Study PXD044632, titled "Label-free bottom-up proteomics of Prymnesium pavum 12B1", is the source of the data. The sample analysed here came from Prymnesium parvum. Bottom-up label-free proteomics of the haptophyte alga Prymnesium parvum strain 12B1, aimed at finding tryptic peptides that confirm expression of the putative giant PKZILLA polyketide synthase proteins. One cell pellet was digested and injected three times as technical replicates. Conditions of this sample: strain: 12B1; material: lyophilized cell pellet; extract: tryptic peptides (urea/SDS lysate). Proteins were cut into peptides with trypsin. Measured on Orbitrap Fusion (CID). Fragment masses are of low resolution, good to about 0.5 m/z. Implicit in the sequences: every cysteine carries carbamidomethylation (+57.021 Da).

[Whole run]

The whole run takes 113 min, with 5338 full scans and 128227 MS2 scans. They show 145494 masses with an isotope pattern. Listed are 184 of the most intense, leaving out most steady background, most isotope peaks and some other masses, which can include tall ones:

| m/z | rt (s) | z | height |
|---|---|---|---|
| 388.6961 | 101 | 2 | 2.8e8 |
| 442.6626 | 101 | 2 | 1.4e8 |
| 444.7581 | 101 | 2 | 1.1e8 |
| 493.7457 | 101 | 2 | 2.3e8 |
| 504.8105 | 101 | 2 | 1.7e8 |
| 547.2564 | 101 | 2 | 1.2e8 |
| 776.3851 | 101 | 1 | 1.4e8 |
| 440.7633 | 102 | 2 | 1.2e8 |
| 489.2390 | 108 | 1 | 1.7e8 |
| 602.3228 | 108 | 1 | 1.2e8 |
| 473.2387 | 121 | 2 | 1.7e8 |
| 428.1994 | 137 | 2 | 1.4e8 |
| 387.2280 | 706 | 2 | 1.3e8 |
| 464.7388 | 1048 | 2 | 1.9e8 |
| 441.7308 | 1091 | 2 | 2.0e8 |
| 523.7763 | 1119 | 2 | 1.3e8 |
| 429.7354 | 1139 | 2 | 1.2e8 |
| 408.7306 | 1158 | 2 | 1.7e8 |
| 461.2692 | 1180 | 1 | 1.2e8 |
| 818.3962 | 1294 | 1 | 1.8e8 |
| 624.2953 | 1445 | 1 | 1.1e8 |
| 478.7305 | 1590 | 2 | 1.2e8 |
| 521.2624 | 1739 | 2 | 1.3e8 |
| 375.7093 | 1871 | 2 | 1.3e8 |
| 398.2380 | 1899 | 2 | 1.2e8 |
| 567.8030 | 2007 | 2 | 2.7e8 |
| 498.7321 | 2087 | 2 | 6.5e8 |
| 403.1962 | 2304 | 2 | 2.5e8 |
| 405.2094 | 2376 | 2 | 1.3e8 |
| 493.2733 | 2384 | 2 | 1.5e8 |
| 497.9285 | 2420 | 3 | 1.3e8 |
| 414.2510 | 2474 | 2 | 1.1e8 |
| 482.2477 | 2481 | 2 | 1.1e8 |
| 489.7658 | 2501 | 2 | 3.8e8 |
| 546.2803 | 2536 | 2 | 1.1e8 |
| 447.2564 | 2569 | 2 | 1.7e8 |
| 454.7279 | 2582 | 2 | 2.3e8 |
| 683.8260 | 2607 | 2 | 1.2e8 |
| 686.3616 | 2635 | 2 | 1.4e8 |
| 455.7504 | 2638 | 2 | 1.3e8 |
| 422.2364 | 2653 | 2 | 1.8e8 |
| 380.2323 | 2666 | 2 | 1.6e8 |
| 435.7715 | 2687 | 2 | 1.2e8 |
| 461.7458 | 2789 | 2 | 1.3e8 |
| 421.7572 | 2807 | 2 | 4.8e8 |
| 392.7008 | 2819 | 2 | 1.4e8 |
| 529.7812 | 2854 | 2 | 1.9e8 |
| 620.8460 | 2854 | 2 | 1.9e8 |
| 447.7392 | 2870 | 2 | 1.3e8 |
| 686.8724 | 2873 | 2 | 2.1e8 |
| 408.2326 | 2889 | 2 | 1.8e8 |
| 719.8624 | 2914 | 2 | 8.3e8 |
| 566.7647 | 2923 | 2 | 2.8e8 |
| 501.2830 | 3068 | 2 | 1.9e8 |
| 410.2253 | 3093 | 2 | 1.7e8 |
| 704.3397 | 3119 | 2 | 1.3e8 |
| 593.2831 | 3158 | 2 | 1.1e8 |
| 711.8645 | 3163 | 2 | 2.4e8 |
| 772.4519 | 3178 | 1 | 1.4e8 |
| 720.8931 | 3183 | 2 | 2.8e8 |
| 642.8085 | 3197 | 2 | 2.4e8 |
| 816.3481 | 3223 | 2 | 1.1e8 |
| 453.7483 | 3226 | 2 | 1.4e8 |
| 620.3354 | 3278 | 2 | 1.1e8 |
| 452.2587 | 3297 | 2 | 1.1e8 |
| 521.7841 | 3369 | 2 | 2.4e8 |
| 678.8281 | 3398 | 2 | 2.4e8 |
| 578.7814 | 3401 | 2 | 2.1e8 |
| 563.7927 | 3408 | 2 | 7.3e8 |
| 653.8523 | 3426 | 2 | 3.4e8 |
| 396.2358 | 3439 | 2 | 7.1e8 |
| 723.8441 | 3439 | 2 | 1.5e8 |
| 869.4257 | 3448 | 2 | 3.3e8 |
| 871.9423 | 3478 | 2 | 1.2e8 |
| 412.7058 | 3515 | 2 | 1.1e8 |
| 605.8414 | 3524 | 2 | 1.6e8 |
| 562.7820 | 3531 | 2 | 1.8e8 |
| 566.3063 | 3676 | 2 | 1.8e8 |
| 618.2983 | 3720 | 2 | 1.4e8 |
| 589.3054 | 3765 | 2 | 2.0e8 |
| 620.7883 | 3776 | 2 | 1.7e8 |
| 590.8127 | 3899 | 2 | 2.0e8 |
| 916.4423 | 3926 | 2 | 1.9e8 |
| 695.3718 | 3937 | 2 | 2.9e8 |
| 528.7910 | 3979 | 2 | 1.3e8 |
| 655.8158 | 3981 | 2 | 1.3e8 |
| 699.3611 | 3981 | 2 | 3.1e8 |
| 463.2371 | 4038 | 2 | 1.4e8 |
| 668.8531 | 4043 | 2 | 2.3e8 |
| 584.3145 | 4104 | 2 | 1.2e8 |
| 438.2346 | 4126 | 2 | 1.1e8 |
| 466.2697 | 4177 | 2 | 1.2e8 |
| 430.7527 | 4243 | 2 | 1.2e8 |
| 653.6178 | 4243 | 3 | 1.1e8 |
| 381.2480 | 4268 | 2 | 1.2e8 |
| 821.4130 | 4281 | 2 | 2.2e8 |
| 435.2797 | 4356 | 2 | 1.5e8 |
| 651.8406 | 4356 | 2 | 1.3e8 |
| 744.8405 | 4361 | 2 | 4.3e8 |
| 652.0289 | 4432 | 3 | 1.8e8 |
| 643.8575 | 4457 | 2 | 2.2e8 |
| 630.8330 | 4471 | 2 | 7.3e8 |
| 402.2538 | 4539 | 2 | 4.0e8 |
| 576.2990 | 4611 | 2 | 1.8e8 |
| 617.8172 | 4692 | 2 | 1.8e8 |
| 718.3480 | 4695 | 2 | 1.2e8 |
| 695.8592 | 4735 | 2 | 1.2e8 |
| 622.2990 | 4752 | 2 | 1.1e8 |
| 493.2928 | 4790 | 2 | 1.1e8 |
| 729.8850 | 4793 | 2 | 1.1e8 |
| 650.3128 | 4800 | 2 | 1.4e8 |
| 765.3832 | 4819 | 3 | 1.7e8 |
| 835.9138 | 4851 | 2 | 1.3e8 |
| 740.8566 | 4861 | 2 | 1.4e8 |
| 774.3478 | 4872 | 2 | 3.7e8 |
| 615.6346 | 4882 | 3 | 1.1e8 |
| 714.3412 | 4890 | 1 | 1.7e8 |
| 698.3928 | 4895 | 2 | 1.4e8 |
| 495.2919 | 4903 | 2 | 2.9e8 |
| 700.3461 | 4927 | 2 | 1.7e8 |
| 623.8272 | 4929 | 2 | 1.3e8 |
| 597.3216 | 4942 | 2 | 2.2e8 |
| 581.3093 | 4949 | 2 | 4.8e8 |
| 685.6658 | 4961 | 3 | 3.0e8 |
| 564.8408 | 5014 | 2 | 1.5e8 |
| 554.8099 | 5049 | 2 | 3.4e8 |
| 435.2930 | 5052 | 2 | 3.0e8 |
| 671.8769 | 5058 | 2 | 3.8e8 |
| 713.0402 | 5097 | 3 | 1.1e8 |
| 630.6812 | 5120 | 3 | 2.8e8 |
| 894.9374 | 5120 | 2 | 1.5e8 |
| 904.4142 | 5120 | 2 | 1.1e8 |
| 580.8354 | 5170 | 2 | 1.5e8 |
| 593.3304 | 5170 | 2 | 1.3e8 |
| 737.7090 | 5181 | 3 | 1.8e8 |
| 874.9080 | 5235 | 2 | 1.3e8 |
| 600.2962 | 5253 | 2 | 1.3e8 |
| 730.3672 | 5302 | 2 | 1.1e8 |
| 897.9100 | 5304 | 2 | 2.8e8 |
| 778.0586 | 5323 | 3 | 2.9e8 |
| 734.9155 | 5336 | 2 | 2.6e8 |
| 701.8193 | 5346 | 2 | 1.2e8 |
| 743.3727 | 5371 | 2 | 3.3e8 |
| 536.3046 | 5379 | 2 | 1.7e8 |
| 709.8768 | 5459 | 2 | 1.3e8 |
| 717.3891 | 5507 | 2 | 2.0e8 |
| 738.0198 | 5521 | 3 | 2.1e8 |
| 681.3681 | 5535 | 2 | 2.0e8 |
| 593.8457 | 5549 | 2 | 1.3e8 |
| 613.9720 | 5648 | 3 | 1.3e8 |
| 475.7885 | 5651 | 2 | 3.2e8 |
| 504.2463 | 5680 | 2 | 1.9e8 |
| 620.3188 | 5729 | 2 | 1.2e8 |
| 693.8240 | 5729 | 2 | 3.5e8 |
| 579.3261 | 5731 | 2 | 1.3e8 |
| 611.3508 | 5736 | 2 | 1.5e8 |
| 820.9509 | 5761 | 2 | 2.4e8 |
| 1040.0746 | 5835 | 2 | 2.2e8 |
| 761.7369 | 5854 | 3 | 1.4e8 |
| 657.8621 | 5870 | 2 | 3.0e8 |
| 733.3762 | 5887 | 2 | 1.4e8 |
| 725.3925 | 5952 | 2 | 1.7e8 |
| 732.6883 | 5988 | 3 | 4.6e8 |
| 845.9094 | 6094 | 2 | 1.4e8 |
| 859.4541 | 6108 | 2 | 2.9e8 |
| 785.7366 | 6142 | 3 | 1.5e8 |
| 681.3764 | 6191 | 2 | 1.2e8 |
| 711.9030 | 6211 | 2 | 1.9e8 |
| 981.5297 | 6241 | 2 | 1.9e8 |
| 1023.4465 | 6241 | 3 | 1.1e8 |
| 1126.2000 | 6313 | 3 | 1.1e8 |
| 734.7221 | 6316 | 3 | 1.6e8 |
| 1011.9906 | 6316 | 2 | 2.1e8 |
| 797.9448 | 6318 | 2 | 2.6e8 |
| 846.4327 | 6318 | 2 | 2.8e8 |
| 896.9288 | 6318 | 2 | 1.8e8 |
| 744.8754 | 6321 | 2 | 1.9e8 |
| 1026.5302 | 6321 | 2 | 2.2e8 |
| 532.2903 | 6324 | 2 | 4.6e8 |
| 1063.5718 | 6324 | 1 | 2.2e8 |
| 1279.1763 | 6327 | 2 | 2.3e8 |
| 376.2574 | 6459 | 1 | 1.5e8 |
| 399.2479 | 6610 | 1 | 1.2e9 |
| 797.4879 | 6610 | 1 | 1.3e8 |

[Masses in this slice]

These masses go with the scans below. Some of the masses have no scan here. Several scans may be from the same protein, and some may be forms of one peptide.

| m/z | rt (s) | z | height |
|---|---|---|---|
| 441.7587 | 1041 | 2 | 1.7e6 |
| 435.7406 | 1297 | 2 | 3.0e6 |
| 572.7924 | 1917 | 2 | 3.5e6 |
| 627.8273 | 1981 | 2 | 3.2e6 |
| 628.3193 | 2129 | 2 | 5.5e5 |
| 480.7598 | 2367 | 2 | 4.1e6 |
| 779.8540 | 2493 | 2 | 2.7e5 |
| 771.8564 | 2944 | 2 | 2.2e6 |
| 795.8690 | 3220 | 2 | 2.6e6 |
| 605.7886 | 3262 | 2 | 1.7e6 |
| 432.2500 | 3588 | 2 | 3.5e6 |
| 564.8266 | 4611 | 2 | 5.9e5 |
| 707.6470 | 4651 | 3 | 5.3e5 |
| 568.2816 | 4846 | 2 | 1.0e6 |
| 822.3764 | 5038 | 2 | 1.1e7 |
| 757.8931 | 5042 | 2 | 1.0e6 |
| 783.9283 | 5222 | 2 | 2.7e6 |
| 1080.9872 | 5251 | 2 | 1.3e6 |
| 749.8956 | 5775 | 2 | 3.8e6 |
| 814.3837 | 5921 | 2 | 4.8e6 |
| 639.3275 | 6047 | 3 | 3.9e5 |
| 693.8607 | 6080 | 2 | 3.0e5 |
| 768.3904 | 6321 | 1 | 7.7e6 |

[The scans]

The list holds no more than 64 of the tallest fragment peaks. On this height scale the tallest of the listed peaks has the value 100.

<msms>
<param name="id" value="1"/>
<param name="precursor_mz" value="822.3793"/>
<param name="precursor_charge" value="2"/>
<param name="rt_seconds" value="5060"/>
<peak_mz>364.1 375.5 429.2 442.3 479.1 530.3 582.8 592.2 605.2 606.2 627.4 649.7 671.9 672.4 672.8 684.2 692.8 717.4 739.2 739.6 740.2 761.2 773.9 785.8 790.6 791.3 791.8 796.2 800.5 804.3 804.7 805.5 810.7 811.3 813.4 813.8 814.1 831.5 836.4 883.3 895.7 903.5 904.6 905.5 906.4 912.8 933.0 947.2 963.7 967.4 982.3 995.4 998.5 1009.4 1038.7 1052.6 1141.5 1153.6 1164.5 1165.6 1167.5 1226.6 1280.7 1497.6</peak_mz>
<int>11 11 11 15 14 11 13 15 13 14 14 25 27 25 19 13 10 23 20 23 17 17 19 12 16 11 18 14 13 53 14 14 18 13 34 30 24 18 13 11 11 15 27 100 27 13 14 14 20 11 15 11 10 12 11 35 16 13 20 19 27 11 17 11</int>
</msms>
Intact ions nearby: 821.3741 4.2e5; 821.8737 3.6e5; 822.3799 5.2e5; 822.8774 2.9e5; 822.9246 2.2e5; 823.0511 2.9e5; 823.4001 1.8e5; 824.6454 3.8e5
Annotation:
m/z 905.5: y8
m/z 1052.6: y9
m/z 813.4: p-H2O(2+)
m/z 906.4: y8 M+1
m/z 1167.5: y10
m/z 739.2: b6
m/z 1280.7: y11
m/z 592.2: b5
m/z 836.4: b7
m/z 1497.6: b13
m/z 1226.6: b10
m/z 364.1: b3
Peptide call: YAELDM(ox)PEFNISAK
Match probability: 99%
Source protein: sphingolipid C(9)-methyltransferase (AB1Y20_010537, A0AB34IQ06)

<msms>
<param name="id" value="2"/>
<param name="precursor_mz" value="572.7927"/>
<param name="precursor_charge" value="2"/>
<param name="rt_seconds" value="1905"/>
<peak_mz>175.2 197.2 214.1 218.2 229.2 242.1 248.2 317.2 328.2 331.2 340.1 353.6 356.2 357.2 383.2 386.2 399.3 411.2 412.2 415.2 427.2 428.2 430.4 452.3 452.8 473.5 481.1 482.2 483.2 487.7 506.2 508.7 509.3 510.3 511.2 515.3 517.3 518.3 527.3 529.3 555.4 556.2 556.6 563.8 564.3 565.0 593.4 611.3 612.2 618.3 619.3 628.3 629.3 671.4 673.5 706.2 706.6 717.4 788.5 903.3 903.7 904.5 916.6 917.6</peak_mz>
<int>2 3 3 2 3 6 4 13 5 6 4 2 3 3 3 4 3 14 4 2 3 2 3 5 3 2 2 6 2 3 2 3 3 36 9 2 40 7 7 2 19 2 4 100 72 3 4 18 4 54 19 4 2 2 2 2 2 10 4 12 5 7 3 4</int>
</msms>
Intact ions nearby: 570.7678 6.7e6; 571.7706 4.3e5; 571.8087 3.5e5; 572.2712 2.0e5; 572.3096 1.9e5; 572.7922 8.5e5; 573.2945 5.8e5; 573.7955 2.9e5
Annotation:
m/z 563.8: p-H2O(2+)
m/z 618.3: y6
m/z 517.3: y5
m/z 510.3: b5-NH3
m/z 619.3: y6 M+1
m/z 611.3: b6-NH3
m/z 411.2: b4-NH3
m/z 903.3: y9
m/z 717.4: y7
m/z 511.2: b5-NH3 M+1
m/z 518.3: y5 M+1
m/z 527.3: b5
m/z 242.1: b2
m/z 788.5: y8
m/z 248.2: y2
m/z 612.2: b6-NH3 M+1
m/z 412.2: b4-NH3 M+1
m/z 340.1: b3-NH3
m/z 628.3: b6
m/z 214.1: a2
m/z 509.3: b5-H2O
Peptide call: QIDAVTPGDTK
Match probability: 99%
Source protein: SEC63 domain-containing protein (AB1Y20_009660, A0AB34K2R6)

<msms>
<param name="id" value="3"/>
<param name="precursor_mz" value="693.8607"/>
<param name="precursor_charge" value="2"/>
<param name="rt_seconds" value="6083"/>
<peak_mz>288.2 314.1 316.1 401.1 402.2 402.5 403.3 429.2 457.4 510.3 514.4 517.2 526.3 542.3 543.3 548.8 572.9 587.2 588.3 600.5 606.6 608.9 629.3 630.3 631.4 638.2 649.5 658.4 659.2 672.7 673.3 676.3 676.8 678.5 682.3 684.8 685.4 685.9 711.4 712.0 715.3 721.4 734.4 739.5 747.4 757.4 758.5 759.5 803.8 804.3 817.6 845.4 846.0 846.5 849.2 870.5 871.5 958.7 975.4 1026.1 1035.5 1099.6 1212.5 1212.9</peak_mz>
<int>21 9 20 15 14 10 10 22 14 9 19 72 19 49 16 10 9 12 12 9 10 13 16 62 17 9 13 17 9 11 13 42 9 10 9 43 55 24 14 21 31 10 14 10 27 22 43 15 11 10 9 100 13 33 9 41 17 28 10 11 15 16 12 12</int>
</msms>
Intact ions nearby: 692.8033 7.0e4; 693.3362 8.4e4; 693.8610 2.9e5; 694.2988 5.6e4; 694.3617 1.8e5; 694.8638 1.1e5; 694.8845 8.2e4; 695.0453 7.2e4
Annotation:
m/z 845.4: y7
m/z 517.2: y4
m/z 630.3: y5
m/z 542.3: b5
m/z 758.5: y6
m/z 684.8: p-H2O(2+)
m/z 870.5: b8
m/z 757.4: b7
m/z 429.2: b4
m/z 288.2: y2
m/z 316.1: b3
m/z 514.4: a5
m/z 658.4: y11(2+)
m/z 631.4: y5 M+1
m/z 871.5: b8 M+1
m/z 1099.6: b10
m/z 629.3: b6
m/z 543.3: b5 M+1
m/z 759.5: y6 M+1
Peptide call: AEDLLSQLDNIR
Match probability: 99%
Source protein: Uncharacterized protein (AB1Y20_021812, A0AB34JMK4)

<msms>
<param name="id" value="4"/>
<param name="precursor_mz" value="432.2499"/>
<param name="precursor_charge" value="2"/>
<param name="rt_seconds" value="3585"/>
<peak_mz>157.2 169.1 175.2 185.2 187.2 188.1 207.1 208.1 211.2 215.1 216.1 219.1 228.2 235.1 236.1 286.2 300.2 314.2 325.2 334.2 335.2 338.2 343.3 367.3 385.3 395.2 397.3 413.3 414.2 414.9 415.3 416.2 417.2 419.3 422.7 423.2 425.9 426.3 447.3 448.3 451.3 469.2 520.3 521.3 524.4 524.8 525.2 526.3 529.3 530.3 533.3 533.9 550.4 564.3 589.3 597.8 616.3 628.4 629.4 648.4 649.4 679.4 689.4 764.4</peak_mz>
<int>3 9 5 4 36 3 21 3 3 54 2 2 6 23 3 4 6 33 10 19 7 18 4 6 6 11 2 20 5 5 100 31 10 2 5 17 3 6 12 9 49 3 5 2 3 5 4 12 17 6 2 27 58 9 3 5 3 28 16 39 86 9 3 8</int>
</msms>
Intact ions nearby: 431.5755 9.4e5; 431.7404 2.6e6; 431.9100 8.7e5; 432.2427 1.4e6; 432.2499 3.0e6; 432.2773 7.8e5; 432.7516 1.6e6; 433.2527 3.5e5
Annotation:
m/z 649.4: y5
m/z 550.4: y4
m/z 215.1: b2
m/z 451.3: y3
m/z 187.2: a2
m/z 314.2: b3
m/z 413.3: b4
m/z 338.2: y2
m/z 423.2: p-H2O(2+)
m/z 526.3: b5
m/z 395.2: b4-H2O
m/z 325.2: y5(2+)
m/z 764.4: y6
m/z 385.3: a4
m/z 414.2: b4 M+1
m/z 175.2: y1
m/z 286.2: a3
m/z 157.2: y1-H2O
m/z 689.4: b6
m/z 533.3: y4-NH3
Peptide call: VDVVLYR
Match probability: 99%
Source protein: SEC63 domain-containing protein (AB1Y20_009660, A0AB34K2R6)

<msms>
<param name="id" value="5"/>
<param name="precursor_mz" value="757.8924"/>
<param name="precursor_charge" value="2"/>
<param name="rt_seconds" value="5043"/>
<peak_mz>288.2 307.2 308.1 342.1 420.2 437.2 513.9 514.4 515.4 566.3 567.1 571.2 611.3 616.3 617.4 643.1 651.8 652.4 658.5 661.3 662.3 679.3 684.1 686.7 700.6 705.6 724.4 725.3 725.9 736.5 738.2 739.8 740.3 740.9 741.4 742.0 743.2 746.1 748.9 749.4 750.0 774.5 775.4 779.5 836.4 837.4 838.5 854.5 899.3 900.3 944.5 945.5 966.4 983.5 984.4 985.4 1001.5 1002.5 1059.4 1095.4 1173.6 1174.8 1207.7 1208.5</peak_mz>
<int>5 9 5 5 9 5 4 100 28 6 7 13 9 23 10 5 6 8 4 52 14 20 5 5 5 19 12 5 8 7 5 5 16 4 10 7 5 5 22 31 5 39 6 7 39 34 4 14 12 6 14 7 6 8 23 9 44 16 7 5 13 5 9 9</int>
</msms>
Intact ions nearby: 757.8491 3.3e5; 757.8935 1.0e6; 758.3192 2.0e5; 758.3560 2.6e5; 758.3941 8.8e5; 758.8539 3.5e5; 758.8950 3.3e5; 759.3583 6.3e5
Annotation:
m/z 514.4: y4
m/z 661.3: y5
m/z 1001.5: b9
m/z 836.4: b8-H2O
m/z 774.5: y6
m/z 515.4: y4 M+1
m/z 984.4: b9-NH3
m/z 748.9: p-H2O(2+)
m/z 1002.5: b9 M+1
m/z 662.3: y5 M+1
m/z 944.5: y8
m/z 854.5: b8
m/z 571.2: b5
m/z 1173.6: y10
m/z 724.4: b7-NH3
m/z 611.3: b6-NH3
m/z 985.4: b9-NH3 M+1
m/z 983.5: b9-H2O
m/z 945.5: y8 M+1
m/z 651.8: y11(2+)
m/z 775.4: y6 M+1
m/z 1174.8: y10 M+1
m/z 288.2: y2
m/z 342.1: b3
m/z 725.3: b7-NH3 M+1
Peptide call: VLENDGLLM(ox)PELR
Match probability: 99%
Source protein: SEC63 domain-containing protein (AB1Y20_009660, A0AB34K2R6)

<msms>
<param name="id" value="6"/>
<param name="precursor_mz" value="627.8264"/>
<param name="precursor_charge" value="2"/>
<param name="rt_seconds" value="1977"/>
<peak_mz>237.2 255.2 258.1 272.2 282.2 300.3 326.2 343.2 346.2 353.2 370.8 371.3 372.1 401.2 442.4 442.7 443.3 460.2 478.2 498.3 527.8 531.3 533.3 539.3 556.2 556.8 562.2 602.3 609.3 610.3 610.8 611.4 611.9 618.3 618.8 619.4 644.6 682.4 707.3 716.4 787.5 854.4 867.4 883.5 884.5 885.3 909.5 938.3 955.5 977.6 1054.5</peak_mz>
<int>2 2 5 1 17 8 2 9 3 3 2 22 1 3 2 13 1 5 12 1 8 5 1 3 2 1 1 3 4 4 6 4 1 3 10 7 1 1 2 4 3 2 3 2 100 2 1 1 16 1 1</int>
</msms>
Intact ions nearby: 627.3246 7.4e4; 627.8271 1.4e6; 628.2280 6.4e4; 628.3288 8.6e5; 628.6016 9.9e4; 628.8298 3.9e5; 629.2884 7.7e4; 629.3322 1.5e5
Annotation:
m/z 884.5: y9
m/z 371.3: b4
m/z 282.2: b3-H2O
m/z 955.5: y10
m/z 442.7: y9(2+)
m/z 478.2: y10(2+)
m/z 618.8: p-H2O(2+)
m/z 343.2: a4
m/z 300.3: b3
m/z 527.8: y11(2+)
m/z 531.3: y5
m/z 460.2: y4
m/z 716.4: y7
m/z 602.3: y6
m/z 867.4: y9-NH3
m/z 539.3: b6
m/z 353.2: b4-H2O
m/z 346.2: y3
m/z 787.5: y8
m/z 885.3: y9 M+1
m/z 909.5: b10
Peptide call: LSVAPANAANGNR
Match probability: 99%
Source protein: Eukaryotic translation initiation factor 4 gamma 2 (AB1Y20_001368, A0AB34K842)

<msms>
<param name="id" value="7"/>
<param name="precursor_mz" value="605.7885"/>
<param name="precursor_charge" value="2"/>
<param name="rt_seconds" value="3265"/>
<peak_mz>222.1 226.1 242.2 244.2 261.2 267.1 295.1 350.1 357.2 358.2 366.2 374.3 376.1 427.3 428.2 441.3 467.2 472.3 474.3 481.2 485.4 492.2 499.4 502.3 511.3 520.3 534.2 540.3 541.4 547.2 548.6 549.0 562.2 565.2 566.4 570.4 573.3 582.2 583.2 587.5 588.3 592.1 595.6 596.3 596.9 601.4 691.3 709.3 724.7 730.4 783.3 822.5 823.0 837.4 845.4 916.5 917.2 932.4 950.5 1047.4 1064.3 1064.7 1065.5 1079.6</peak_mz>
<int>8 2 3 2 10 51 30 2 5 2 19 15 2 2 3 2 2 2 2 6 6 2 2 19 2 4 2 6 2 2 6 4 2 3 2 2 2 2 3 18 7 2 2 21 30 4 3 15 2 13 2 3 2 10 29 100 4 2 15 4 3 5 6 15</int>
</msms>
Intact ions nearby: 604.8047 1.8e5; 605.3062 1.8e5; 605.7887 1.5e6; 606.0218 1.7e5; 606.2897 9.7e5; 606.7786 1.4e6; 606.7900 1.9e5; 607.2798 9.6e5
Annotation:
m/z 916.5: y8
m/z 267.1: a2
m/z 295.1: b2
m/z 596.9: p-H2O(2+)
m/z 845.4: y7
m/z 502.3: y4
m/z 366.2: b3
m/z 709.3: b6
m/z 950.5: b8
m/z 374.3: y3
m/z 1079.6: y9
m/z 730.4: y6
m/z 261.2: y2
m/z 837.4: b7
m/z 481.2: b4
m/z 485.4: y4-NH3
m/z 540.3: y9(2+)
m/z 1047.4: b9-NH3
m/z 601.4: y5
m/z 691.3: b6-H2O
m/z 592.1: b5-H2O
m/z 932.4: b8-H2O
m/z 244.2: y2-NH3
Peptide call: MYADEVQLNK
Match probability: 99%
Source protein: Eukaryotic translation initiation factor 4 gamma 2 (AB1Y20_001368, A0AB34K842)

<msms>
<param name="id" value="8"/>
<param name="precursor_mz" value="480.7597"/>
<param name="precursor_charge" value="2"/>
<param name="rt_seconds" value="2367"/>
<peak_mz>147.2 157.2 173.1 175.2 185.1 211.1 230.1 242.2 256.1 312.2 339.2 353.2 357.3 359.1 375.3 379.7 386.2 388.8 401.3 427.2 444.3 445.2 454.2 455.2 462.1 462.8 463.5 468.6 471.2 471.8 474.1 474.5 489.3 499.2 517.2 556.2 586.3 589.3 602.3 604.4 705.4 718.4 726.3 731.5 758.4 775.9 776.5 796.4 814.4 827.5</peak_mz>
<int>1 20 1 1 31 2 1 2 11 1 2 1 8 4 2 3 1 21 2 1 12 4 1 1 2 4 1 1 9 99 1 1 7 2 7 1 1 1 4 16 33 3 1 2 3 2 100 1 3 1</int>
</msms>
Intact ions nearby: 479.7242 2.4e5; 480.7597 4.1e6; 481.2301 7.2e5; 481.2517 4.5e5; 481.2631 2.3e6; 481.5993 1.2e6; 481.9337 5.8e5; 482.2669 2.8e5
Annotation:
m/z 776.5: y7
m/z 471.8: p-H2O(2+)
m/z 705.4: y6
m/z 185.1: b2
m/z 388.8: y7(2+)
m/z 157.2: a2
m/z 604.4: y5
m/z 444.3: y4
m/z 256.1: b3
m/z 357.3: b4
m/z 489.3: a5
m/z 517.2: b5
m/z 379.7: y7-H2O(2+)
m/z 814.4: b8
m/z 758.4: y7-H2O
m/z 242.2: y2-H2O
m/z 499.2: b5-H2O
Peptide call: ALATCPSLK
Match probability: 99%
Source protein: SEC63 domain-containing protein (AB1Y20_009660, A0AB34K2R6)

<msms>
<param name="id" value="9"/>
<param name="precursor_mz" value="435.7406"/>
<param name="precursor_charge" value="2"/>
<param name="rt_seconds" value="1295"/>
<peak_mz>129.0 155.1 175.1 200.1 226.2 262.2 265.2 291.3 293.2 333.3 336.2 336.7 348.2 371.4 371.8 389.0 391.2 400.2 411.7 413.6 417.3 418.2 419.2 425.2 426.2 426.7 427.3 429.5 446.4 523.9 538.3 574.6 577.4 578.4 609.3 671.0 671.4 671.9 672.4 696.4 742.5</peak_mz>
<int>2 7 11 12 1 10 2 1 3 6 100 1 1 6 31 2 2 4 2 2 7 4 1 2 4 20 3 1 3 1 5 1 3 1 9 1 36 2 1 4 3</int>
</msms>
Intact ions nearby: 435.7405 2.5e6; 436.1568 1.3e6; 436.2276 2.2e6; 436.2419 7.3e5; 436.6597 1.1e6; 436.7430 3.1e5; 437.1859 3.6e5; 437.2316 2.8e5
Annotation:
m/z 336.2: y6(2+)
m/z 671.4: y6
m/z 371.8: y7(2+)
m/z 426.7: p-H2O(2+)
m/z 200.1: b3
m/z 175.1: y1
m/z 262.2: y2
m/z 609.3: b7
m/z 333.3: y3
m/z 538.3: b6
m/z 696.4: b8
m/z 446.4: y4
m/z 742.5: y7
m/z 129.0: b2
m/z 425.2: b5
Peptide call: GAAPQLASR
Match probability: 99%
Source protein: Eukaryotic translation initiation factor 4 gamma 2 (AB1Y20_001368, A0AB34K842)

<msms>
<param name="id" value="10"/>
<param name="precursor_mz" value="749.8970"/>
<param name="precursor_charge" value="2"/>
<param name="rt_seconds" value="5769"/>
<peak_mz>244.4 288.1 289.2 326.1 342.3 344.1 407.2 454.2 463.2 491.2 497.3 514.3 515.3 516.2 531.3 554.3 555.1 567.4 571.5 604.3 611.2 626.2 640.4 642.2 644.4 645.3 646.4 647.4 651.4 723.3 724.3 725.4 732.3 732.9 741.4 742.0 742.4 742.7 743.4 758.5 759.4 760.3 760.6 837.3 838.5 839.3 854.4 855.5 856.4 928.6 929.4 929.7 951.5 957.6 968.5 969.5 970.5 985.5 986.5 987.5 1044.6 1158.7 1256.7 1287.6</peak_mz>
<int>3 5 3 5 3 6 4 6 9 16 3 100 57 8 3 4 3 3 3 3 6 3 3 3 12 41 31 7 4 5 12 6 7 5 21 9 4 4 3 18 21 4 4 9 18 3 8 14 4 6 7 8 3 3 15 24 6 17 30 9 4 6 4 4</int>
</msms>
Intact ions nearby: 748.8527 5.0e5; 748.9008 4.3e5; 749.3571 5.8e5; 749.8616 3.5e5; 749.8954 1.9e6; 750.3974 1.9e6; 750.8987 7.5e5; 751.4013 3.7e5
Against scan 5, the neutral mass is about 15.99 Da lighter. Recurring here: that scan's b3, b8, y2 and y4. Moved by the same mass: that scan's b9 to 985.5, y5 to 645.3, y6 to 758.5, y8 to 928.6.
Annotation:
m/z 514.3: y4
m/z 645.3: y5
m/z 758.5: y6
m/z 985.5: b9
m/z 968.5: b9-NH3
m/z 724.3: b7-NH3
m/z 854.4: b8
m/z 611.2: b6-NH3
m/z 928.6: y8
m/z 725.4: b7-NH3 M+1
m/z 288.1: y2
m/z 723.3: b7-H2O
m/z 554.3: b5-NH3
m/z 342.3: b3
m/z 957.6: a9
m/z 497.3: y4-NH3
Peptide call: VLENDGLLMPELR
Match probability: 99%
Source protein: SEC63 domain-containing protein (AB1Y20_009660, A0AB34K2R6)

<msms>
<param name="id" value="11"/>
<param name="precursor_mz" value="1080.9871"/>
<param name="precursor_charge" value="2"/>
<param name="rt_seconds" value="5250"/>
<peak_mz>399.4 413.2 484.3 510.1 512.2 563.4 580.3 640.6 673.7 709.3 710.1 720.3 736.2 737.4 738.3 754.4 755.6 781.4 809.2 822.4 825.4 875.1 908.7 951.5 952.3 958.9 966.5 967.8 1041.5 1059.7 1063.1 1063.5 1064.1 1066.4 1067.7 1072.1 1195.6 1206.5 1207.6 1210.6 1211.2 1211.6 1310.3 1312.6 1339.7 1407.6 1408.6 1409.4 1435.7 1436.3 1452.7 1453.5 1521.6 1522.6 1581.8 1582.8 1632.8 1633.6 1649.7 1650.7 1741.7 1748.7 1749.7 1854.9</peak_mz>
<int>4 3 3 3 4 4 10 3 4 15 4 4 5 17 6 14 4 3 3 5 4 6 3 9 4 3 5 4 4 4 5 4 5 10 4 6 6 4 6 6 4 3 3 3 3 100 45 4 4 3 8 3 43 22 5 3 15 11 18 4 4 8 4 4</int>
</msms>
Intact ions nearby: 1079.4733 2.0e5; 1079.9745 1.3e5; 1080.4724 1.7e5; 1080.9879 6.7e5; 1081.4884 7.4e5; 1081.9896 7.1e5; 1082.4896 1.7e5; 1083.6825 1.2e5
Annotation:
m/z 1407.6: y11
m/z 1408.6: y11 M+1
m/z 1521.6: y12
m/z 1522.6: y12 M+1
m/z 1649.7: y13
m/z 737.4: b7-NH3
m/z 709.3: y5
m/z 1632.8: y13-NH3
m/z 754.4: b7
m/z 1066.4: y8
m/z 580.3: y4
m/z 951.5: y7
m/z 1452.7: b13
m/z 1748.7: y14
m/z 1210.6: b11
m/z 1195.6: y9
m/z 1072.1: p-H2O(2+)
m/z 738.3: b7-NH3 M+1
m/z 875.1: y14(2+)
m/z 822.4: y6
m/z 966.5: b9
m/z 1581.8: b14
m/z 825.4: y13(2+)
m/z 1854.9: b16
m/z 1435.7: b13-NH3
m/z 1741.7: b15
m/z 512.2: b5
m/z 1650.7: y13 M+1
m/z 1749.7: y14 M+1
m/z 1582.8: b14 M+1
m/z 1453.5: b13 M+1
m/z 1339.7: b12
m/z 484.3: a5
m/z 413.2: b4
Peptide call: LLGEVQNPDEDEIECLCK
Match probability: 99%
Source protein: Eukaryotic translation initiation factor 4 gamma 2 (AB1Y20_001368, A0AB34K842)

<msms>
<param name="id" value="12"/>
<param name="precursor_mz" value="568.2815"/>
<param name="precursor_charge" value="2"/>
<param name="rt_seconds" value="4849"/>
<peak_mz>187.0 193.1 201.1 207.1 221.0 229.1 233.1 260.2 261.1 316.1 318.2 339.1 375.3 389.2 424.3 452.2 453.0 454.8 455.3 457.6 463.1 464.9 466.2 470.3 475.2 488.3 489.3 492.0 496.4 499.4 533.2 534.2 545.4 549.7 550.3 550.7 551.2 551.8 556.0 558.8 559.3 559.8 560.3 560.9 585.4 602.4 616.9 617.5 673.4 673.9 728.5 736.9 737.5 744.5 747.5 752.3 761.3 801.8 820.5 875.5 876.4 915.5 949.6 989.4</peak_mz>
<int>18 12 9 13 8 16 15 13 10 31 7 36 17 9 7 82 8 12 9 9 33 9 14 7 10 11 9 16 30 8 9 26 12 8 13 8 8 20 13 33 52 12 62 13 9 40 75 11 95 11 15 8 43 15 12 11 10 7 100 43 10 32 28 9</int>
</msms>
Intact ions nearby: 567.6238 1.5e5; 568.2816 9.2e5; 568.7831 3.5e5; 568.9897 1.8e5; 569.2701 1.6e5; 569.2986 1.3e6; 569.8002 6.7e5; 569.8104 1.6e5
Annotation:
m/z 820.5: y7
m/z 673.4: y6
m/z 559.3: p-H2O(2+)
m/z 602.4: y5
m/z 463.1: b4
m/z 316.1: b3
m/z 949.6: y8
m/z 534.2: b5
m/z 187.0: b2
m/z 375.3: y3
m/z 260.2: y2
m/z 488.3: y4
m/z 761.3: b7
m/z 475.2: y8(2+)
m/z 989.4: b9
m/z 470.3: y4-H2O
Peptide call: DAEFANLDIK
Match probability: 99%
Source protein: Prohibitin (AB1Y20_009692, A0AB34K4X3)

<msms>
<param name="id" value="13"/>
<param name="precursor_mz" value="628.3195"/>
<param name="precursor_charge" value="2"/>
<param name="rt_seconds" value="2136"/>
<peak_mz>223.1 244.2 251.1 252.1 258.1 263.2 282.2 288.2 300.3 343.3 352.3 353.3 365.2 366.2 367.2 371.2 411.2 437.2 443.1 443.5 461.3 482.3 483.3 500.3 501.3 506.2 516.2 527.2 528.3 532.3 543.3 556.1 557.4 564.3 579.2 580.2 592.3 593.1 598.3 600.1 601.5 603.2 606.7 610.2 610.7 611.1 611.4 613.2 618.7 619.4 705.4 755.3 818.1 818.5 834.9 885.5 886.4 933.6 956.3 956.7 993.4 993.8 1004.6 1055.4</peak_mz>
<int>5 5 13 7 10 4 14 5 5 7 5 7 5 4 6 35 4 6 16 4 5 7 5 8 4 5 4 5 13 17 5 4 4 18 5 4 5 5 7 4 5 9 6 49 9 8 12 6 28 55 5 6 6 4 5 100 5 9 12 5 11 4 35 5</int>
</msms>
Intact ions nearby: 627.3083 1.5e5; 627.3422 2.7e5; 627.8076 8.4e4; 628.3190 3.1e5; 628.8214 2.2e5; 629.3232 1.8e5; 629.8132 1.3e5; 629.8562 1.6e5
Annotation:
m/z 885.5: y9
m/z 619.4: p-H2O(2+)
m/z 371.2: b4
m/z 532.3: y5
m/z 443.1: y4-H2O or y9(2+)
m/z 282.2: b3-H2O
m/z 528.3: y11(2+)
m/z 956.3: y10
m/z 603.2: y6
m/z 353.3: b4-H2O
m/z 343.3: a4
m/z 461.3: y4
m/z 300.3: b3
m/z 886.4: y9 M+1
Peptide call: LSVAPANAAN(deam)GNR
Match probability: 80%
Other contenders: LSVAPANAANGN(deam)R (confidence 15%)
The doubt is over which residue is modified.
Source protein: Eukaryotic translation initiation factor 4 gamma 2 (AB1Y20_001368, A0AB34K842)

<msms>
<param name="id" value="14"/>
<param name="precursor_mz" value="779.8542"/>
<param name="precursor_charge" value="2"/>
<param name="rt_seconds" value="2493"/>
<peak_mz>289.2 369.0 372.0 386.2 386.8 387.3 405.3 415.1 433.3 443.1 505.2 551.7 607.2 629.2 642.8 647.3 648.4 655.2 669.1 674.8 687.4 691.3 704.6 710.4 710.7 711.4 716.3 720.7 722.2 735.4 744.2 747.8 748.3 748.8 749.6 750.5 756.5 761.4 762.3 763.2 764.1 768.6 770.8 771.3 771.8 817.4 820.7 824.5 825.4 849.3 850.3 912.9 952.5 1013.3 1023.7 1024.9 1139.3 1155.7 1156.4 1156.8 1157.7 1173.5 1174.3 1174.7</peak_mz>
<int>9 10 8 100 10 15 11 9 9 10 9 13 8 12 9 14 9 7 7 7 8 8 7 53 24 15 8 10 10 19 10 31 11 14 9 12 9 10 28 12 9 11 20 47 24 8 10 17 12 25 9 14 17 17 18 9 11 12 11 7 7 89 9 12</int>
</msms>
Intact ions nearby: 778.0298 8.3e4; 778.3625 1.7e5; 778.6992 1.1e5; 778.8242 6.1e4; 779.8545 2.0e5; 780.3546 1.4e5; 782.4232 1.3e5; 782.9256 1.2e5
Annotation:
m/z 386.2: y3
m/z 1173.5: b10
m/z 710.4: y6
m/z 771.3: p-H2O(2+)
m/z 849.3: b7
m/z 735.4: b6
m/z 1023.7: y9
m/z 824.5: y7
m/z 952.5: y8
m/z 825.4: y7 M+1
m/z 405.3: b3
m/z 1156.4: b10-NH3
m/z 289.2: y2
m/z 850.3: b7 M+1
m/z 607.2: b5
Peptide call: M(ox)QEMAQNPNLPNR
Match probability: 85%
Other contenders: MQEM(ox)AQNPNLPNR (confidence 15%)
The doubt is over which residue is modified.
Source protein: Eukaryotic translation initiation factor 4 gamma 2 (AB1Y20_001368, A0AB34K842)

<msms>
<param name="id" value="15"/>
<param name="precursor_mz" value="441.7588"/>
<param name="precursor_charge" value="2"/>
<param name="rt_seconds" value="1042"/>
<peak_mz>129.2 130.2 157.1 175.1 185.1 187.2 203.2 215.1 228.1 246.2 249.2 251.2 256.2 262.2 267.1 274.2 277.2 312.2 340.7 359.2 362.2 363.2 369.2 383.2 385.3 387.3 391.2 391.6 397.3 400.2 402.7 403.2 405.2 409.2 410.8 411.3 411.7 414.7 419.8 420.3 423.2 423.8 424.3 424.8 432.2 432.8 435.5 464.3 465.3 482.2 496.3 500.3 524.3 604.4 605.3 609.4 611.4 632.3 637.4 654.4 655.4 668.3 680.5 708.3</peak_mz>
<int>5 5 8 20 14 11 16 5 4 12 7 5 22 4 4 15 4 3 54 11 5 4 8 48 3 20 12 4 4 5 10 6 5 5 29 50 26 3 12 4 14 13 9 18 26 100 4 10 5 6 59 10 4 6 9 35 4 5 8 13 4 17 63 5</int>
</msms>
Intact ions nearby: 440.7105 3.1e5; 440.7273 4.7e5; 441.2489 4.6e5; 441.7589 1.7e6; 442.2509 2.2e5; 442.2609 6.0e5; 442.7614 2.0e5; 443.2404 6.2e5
Annotation:
m/z 432.8: p-H2O(2+)
m/z 680.5: y6
m/z 496.3: y4
m/z 340.7: y6(2+)
m/z 383.2: y3
m/z 609.4: y5
m/z 256.2: b3-H2O
m/z 387.3: b4
m/z 175.1: y1 or a2
m/z 203.2: b2
m/z 274.2: b3
m/z 185.1: b2-H2O
m/z 246.2: y2 or a3
m/z 391.2: y7(2+)
m/z 359.2: a4
m/z 500.3: b5
m/z 369.2: b4-H2O
m/z 637.4: b6
m/z 157.1: y1-H2O
m/z 482.2: b5-H2O
Peptide call: TTALIHAR
Match probability: 99%
Source protein: Eukaryotic translation initiation factor 4 gamma 2 (AB1Y20_001368, A0AB34K842)

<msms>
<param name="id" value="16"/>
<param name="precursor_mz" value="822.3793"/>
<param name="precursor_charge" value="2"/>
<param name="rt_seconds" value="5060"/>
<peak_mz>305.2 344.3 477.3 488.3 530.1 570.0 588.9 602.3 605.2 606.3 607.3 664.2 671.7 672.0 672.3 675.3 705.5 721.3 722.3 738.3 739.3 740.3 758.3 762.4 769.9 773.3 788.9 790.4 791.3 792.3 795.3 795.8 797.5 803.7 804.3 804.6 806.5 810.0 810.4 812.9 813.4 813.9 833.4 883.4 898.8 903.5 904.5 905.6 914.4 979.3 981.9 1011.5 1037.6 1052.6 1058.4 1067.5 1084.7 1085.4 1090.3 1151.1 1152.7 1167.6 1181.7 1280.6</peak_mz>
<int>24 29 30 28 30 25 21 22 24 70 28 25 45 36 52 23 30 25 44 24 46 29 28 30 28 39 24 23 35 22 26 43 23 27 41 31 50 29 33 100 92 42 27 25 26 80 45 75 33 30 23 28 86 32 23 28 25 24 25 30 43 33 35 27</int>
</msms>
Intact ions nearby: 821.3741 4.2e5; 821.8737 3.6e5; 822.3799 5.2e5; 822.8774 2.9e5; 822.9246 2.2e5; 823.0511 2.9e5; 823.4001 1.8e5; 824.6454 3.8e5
Same precursor as scan 1 and at about the same time. The peaks in common include scan 1's b6, y8, y9, y10 and y11.
Annotation:
m/z 813.4: p-H2O(2+)
m/z 905.6: y8
m/z 739.3: b6
m/z 1167.6: y10
m/z 1052.6: y9
m/z 477.3: b4
m/z 705.5: y12(2+)
m/z 740.3: b6 M+1
m/z 1280.6: y11
m/z 721.3: b6-H2O
m/z 305.2: y3
m/z 790.4: y7-H2O
Peptide call: YAELDM(ox)PEFNISAK
Match probability: 90%
Source protein: sphingolipid C(9)-methyltransferase (AB1Y20_010537, A0AB34IQ06)

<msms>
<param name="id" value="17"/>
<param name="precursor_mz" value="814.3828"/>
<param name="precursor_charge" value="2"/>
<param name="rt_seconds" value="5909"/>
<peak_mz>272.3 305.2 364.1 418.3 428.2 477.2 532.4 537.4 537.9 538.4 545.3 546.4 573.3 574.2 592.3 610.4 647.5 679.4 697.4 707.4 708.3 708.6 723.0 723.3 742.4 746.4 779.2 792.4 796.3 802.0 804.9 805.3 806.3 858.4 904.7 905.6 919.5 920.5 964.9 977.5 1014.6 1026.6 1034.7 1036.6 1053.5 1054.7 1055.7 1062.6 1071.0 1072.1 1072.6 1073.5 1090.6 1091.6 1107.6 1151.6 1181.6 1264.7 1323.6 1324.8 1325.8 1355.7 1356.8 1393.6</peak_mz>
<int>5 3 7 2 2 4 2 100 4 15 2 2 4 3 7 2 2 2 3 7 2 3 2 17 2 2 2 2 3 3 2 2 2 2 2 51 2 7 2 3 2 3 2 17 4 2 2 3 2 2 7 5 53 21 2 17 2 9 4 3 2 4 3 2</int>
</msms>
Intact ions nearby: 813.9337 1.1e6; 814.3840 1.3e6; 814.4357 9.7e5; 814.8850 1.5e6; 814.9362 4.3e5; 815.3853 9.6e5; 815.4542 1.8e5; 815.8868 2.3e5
Relative to scan 1, the neutral mass is about 15.99 Da lighter. Shared peaks include scan 1's b3, b5 and y8. Shifted by that mass: that scan's b6 to 723.3, y9 to 1036.6, y10 to 1151.6, y11 to 1264.7.
Annotation:
m/z 905.6: y8
m/z 1151.6: y10
m/z 1036.6: y9
m/z 723.3: b6
m/z 1264.7: y11
m/z 364.1: b3
m/z 592.3: b5
m/z 1323.6: b11
m/z 477.2: b4
m/z 305.2: y3
m/z 1324.8: b11 M+1
m/z 697.4: y12(2+)
m/z 532.4: y5
m/z 418.3: y4
Peptide call: YAELDMPEFNISAK
Match probability: 99%
Source protein: sphingolipid C(9)-methyltransferase (AB1Y20_010537, A0AB34IQ06)

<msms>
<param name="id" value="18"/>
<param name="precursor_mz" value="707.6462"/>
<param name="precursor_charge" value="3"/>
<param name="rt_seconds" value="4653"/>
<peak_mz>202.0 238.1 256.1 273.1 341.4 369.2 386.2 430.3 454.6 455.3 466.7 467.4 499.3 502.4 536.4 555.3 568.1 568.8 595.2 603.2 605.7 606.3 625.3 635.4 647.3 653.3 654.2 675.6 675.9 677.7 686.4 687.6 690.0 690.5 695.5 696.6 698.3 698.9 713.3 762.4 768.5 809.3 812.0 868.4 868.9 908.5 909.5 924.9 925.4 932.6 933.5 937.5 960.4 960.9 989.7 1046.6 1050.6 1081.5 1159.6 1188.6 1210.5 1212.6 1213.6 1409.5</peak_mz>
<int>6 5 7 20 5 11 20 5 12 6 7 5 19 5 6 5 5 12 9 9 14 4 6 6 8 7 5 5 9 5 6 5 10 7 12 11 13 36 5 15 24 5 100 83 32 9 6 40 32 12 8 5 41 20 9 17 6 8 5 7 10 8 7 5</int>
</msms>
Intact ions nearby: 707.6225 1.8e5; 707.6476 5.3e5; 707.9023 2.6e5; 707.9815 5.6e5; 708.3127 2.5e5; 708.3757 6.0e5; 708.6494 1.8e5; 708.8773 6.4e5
Annotation:
m/z 812.0: y13(2+)
m/z 868.4: y14(2+)
m/z 960.4: y16(2+)
m/z 924.9: y15(2+)
m/z 768.5: y12(2+)
m/z 273.1: b3
m/z 386.2: b4
m/z 499.3: b5
m/z 932.6: y7
m/z 369.2: b4-NH3
m/z 595.2: b11(2+)
m/z 603.2: y9(2+)
m/z 933.5: y7 M+1
m/z 256.1: b3-NH3
m/z 466.7: y7(2+)
m/z 202.0: b2
Peptide call: NSALISCGLWSHTEEECK
Match probability: 90%
Source protein: SEC63 domain-containing protein (AB1Y20_009660, A0AB34K2R6)

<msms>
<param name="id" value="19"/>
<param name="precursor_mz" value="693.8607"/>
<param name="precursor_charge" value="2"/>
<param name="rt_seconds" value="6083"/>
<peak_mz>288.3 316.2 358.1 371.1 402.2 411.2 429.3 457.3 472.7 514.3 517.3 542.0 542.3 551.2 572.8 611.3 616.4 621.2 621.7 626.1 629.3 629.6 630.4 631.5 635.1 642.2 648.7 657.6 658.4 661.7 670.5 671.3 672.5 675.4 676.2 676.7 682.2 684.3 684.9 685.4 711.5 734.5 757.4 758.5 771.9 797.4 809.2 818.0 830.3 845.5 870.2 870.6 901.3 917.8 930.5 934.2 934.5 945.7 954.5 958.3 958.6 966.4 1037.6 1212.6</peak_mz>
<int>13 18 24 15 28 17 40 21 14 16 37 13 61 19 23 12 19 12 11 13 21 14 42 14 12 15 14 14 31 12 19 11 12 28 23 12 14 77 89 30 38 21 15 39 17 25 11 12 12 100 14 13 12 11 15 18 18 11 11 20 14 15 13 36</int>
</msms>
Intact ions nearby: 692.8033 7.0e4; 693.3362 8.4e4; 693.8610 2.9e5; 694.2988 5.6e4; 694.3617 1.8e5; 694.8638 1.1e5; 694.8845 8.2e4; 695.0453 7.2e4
Same precursor as scan 3 and at about the same time. Recurring here: scan 3's b7, b8, y2, y4, y5, y6, y7 and y11(2+).
Annotation:
m/z 845.5: y7
m/z 684.9: p-H2O(2+)
m/z 542.3: b5
m/z 630.4: y5
m/z 429.3: b4
m/z 758.5: y6
m/z 517.3: y4
m/z 1212.6: b11
m/z 658.4: y11(2+)
m/z 402.2: y3
m/z 629.3: b6
m/z 316.2: b3
m/z 411.2: b4-H2O
m/z 514.3: a5
m/z 757.4: b7
m/z 631.5: y5 M+1
m/z 958.6: y8
m/z 870.6: b8
m/z 288.3: y2
m/z 611.3: b6-H2O
Peptide call: AEDLLSQLDNIR
Match probability: 99%
Source protein: Uncharacterized protein (AB1Y20_021812, A0AB34JMK4)

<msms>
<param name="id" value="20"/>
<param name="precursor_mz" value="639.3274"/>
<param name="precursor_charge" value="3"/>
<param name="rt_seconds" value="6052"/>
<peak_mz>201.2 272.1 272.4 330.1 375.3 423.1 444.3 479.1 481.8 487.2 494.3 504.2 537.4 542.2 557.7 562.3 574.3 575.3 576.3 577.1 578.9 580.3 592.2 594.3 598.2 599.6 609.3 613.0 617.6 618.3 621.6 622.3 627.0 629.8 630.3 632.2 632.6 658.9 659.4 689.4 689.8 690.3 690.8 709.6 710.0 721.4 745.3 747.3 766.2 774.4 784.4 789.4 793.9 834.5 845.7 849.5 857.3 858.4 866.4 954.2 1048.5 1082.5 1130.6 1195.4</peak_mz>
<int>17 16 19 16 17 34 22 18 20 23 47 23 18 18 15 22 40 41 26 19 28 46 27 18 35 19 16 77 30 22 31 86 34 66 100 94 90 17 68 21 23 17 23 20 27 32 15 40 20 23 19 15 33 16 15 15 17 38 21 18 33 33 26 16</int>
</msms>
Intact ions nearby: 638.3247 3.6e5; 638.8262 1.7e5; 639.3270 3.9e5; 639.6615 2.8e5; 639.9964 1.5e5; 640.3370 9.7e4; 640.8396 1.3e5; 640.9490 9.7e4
Annotation:
m/z 622.3: y5
m/z 494.3: y4
m/z 747.3: b14(2+)
m/z 858.4: y15(2+)
m/z 598.2: b11(2+)
m/z 423.1: y3
m/z 793.9: y14(2+)
m/z 1082.5: b10
m/z 721.4: y6
m/z 481.8: y8(2+)
m/z 784.4: b7
m/z 542.2: b5
m/z 201.2: b2
m/z 330.1: b3
m/z 834.5: y7
m/z 849.5: y15-H2O(2+)
m/z 745.3: y13(2+)
Peptide call: VTEPDELGIQLVQATM(ox)R
Match probability: 99%
Source protein: Eukaryotic translation initiation factor 4 gamma 2 (AB1Y20_001368, A0AB34K842)

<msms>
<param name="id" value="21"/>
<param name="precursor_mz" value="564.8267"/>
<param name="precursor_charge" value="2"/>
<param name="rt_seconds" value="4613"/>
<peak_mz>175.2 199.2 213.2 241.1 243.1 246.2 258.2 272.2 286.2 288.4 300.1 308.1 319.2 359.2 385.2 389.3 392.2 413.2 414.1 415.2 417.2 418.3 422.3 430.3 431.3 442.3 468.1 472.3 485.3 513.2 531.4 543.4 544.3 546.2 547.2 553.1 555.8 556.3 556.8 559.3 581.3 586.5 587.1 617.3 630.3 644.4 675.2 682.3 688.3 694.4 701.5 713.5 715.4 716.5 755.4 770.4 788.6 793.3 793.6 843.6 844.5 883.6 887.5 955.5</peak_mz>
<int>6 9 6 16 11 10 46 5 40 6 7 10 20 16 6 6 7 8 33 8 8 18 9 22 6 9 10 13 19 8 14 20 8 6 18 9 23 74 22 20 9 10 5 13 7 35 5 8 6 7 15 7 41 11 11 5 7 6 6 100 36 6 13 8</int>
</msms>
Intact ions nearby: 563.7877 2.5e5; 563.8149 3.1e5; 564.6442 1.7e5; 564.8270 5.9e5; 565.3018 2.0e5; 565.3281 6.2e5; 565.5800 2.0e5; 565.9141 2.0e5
Annotation:
m/z 843.6: y8
m/z 556.3: p-H2O(2+)
m/z 258.2: a2
m/z 715.4: y7
m/z 286.2: b2
m/z 844.5: y8 M+1
m/z 644.4: y6
m/z 414.1: b3
m/z 430.3: y4
m/z 543.4: y5
m/z 485.3: b4
m/z 359.2: y3
m/z 716.5: y7 M+1
m/z 246.2: y2
m/z 422.3: y8(2+)
m/z 415.2: b3 M+1
m/z 544.3: y5 M+1
m/z 682.3: b6-NH3
m/z 883.6: b8
m/z 175.2: y1
m/z 431.3: y4 M+1
m/z 770.4: b7
m/z 272.2: y5(2+)
Peptide call: WVQATLAIAR
Match probability: 99%
Source protein: SEC63 domain-containing protein (AB1Y20_009660, A0AB34K2R6)

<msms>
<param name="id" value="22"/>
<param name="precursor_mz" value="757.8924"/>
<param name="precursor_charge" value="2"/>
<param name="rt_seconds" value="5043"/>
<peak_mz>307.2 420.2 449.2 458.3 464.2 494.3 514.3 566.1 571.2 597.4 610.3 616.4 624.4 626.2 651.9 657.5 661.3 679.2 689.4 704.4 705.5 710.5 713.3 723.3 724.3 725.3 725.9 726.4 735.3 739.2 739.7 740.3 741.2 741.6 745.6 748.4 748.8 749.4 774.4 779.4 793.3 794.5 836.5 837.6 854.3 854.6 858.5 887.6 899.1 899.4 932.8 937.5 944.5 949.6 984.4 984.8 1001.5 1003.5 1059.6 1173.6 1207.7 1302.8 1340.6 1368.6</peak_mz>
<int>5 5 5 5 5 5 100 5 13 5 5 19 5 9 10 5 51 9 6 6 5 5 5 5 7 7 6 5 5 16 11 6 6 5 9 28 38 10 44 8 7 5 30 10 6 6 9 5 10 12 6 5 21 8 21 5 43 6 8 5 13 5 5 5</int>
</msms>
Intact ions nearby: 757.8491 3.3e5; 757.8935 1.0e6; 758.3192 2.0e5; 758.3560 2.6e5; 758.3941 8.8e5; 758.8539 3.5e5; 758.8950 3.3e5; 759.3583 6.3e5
Same precursor as scan 5 and at about the same time. Recurring here: that scan's b8, b9, y4, y5, y6, y8, y10 and y11(2+).
Annotation:
m/z 514.3: y4
m/z 661.3: y5
m/z 774.4: y6
m/z 1001.5: b9
m/z 748.8: p-H2O(2+)
m/z 836.5: b8-H2O
m/z 944.5: y8
m/z 984.4: b9-NH3
m/z 571.2: b5
m/z 837.6: b8-H2O M+1
m/z 651.9: y11(2+)
m/z 1059.6: y9
m/z 724.3: b7-NH3
m/z 854.3: b8
m/z 723.3: b7-H2O
m/z 1173.6: y10
m/z 887.6: y7
m/z 1340.6: b12
m/z 713.3: a7
m/z 1302.8: y11
m/z 610.3: b6-H2O
Peptide call: VLENDGLLM(ox)PELR
Match probability: 99%
Source protein: SEC63 domain-containing protein (AB1Y20_009660, A0AB34K2R6)

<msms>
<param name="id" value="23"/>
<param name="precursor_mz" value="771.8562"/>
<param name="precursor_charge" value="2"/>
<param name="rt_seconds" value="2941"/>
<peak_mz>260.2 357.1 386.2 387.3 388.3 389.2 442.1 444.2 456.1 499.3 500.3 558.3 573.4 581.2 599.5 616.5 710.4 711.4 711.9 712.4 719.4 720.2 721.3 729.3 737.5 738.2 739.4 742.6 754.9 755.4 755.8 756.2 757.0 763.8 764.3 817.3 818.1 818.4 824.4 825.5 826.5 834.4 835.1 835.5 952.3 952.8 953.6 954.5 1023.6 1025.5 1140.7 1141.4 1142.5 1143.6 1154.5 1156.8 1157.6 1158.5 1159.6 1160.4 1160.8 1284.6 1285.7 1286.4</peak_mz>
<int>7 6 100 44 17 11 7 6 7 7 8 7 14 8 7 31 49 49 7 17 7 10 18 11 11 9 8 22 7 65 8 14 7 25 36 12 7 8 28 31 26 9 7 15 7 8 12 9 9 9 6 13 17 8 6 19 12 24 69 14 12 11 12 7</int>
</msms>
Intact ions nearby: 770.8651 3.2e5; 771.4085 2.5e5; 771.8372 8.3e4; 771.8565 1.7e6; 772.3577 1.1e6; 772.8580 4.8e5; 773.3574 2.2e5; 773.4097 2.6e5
Relative to scan 14, the neutral mass is about 16.00 Da lighter. Recurring here: that scan's y3, y6, y7, y8 and y9. Shifted by that mass: that scan's b6 to 719.4.
Annotation:
m/z 386.2: y3
m/z 710.4: y6
m/z 824.4: y7
m/z 573.4: b5-H2O
m/z 1023.6: y9
m/z 499.3: y4
m/z 260.2: b2
m/z 719.4: b6
m/z 952.3: y8
m/z 1140.7: b10-NH3
m/z 1154.5: y10
Peptide call: MQEMAQNPNLPNR
Match probability: 99%
Source protein: Eukaryotic translation initiation factor 4 gamma 2 (AB1Y20_001368, A0AB34K842)

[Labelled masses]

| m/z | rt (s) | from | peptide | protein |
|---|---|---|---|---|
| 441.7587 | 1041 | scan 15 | TTALIHAR | Eukaryotic translation initiation factor 4 gamma 2 (A0AB34K842) |
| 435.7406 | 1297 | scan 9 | GAAPQLASR | Eukaryotic translation initiation factor 4 gamma 2 (A0AB34K842) |
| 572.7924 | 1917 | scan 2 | QIDAVTPGDTK | SEC63 domain-containing protein (A0AB34K2R6) |
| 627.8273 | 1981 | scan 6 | LSVAPANAANGNR | Eukaryotic translation initiation factor 4 gamma 2 (A0AB34K842) |
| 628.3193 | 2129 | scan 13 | LSVAPANAAN(deam)GNR (site uncertain) | Eukaryotic translation initiation factor 4 gamma 2 (A0AB34K842) |
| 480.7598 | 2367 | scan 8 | ALATCPSLK | SEC63 domain-containing protein (A0AB34K2R6) |
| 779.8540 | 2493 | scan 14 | M(ox)QEMAQNPNLPNR (site uncertain) | Eukaryotic translation initiation factor 4 gamma 2 (A0AB34K842) |
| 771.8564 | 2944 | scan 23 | MQEMAQNPNLPNR | Eukaryotic translation initiation factor 4 gamma 2 (A0AB34K842) |
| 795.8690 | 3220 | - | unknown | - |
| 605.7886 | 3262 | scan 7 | MYADEVQLNK | Eukaryotic translation initiation factor 4 gamma 2 (A0AB34K842) |
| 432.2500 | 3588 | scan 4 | VDVVLYR | SEC63 domain-containing protein (A0AB34K2R6) |
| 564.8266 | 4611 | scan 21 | WVQATLAIAR | SEC63 domain-containing protein (A0AB34K2R6) |
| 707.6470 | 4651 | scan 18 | NSALISCGLWSHTEEECK | SEC63 domain-containing protein (A0AB34K2R6) |
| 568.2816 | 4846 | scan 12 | DAEFANLDIK | Prohibitin (A0AB34K4X3) |
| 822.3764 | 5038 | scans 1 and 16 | YAELDM(ox)PEFNISAK | sphingolipid C(9)-methyltransferase (A0AB34IQ06) |
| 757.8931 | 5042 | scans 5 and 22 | VLENDGLLM(ox)PELR | SEC63 domain-containing protein (A0AB34K2R6) |
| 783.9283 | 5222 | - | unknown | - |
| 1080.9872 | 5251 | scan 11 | LLGEVQNPDEDEIECLCK | Eukaryotic translation initiation factor 4 gamma 2 (A0AB34K842) |
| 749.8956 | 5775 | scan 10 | VLENDGLLMPELR | SEC63 domain-containing protein (A0AB34K2R6) |
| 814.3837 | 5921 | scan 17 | YAELDMPEFNISAK | sphingolipid C(9)-methyltransferase (A0AB34IQ06) |
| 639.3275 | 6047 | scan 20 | VTEPDELGIQLVQATM(ox)R | Eukaryotic translation initiation factor 4 gamma 2 (A0AB34K842) |
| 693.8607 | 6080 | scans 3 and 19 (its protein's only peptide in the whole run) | AEDLLSQLDNIR | Uncharacterized protein (A0AB34JMK4) (rests on one peptide) |
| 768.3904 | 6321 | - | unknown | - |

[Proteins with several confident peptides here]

- Scans 2, 4, 5, 8, 10, 18, 21 and 22: 6 peptides of SEC63 domain-containing protein (AB1Y20_009660, A0AB34K2R6). These scans cover residues 71-90, 177-204, 210-222 and 245-251 of its 358 residues.
- Scans 6, 7, 9, 11, 13, 14, 15, 20 and 23: 7 peptides of Eukaryotic translation initiation factor 4 gamma 2 (AB1Y20_001368, A0AB34K842). These scans cover residues 394-406, 787-804, 829-841, 898-906, 995-1011, 1125-1134 and 1323-1330 of its 1351 residues.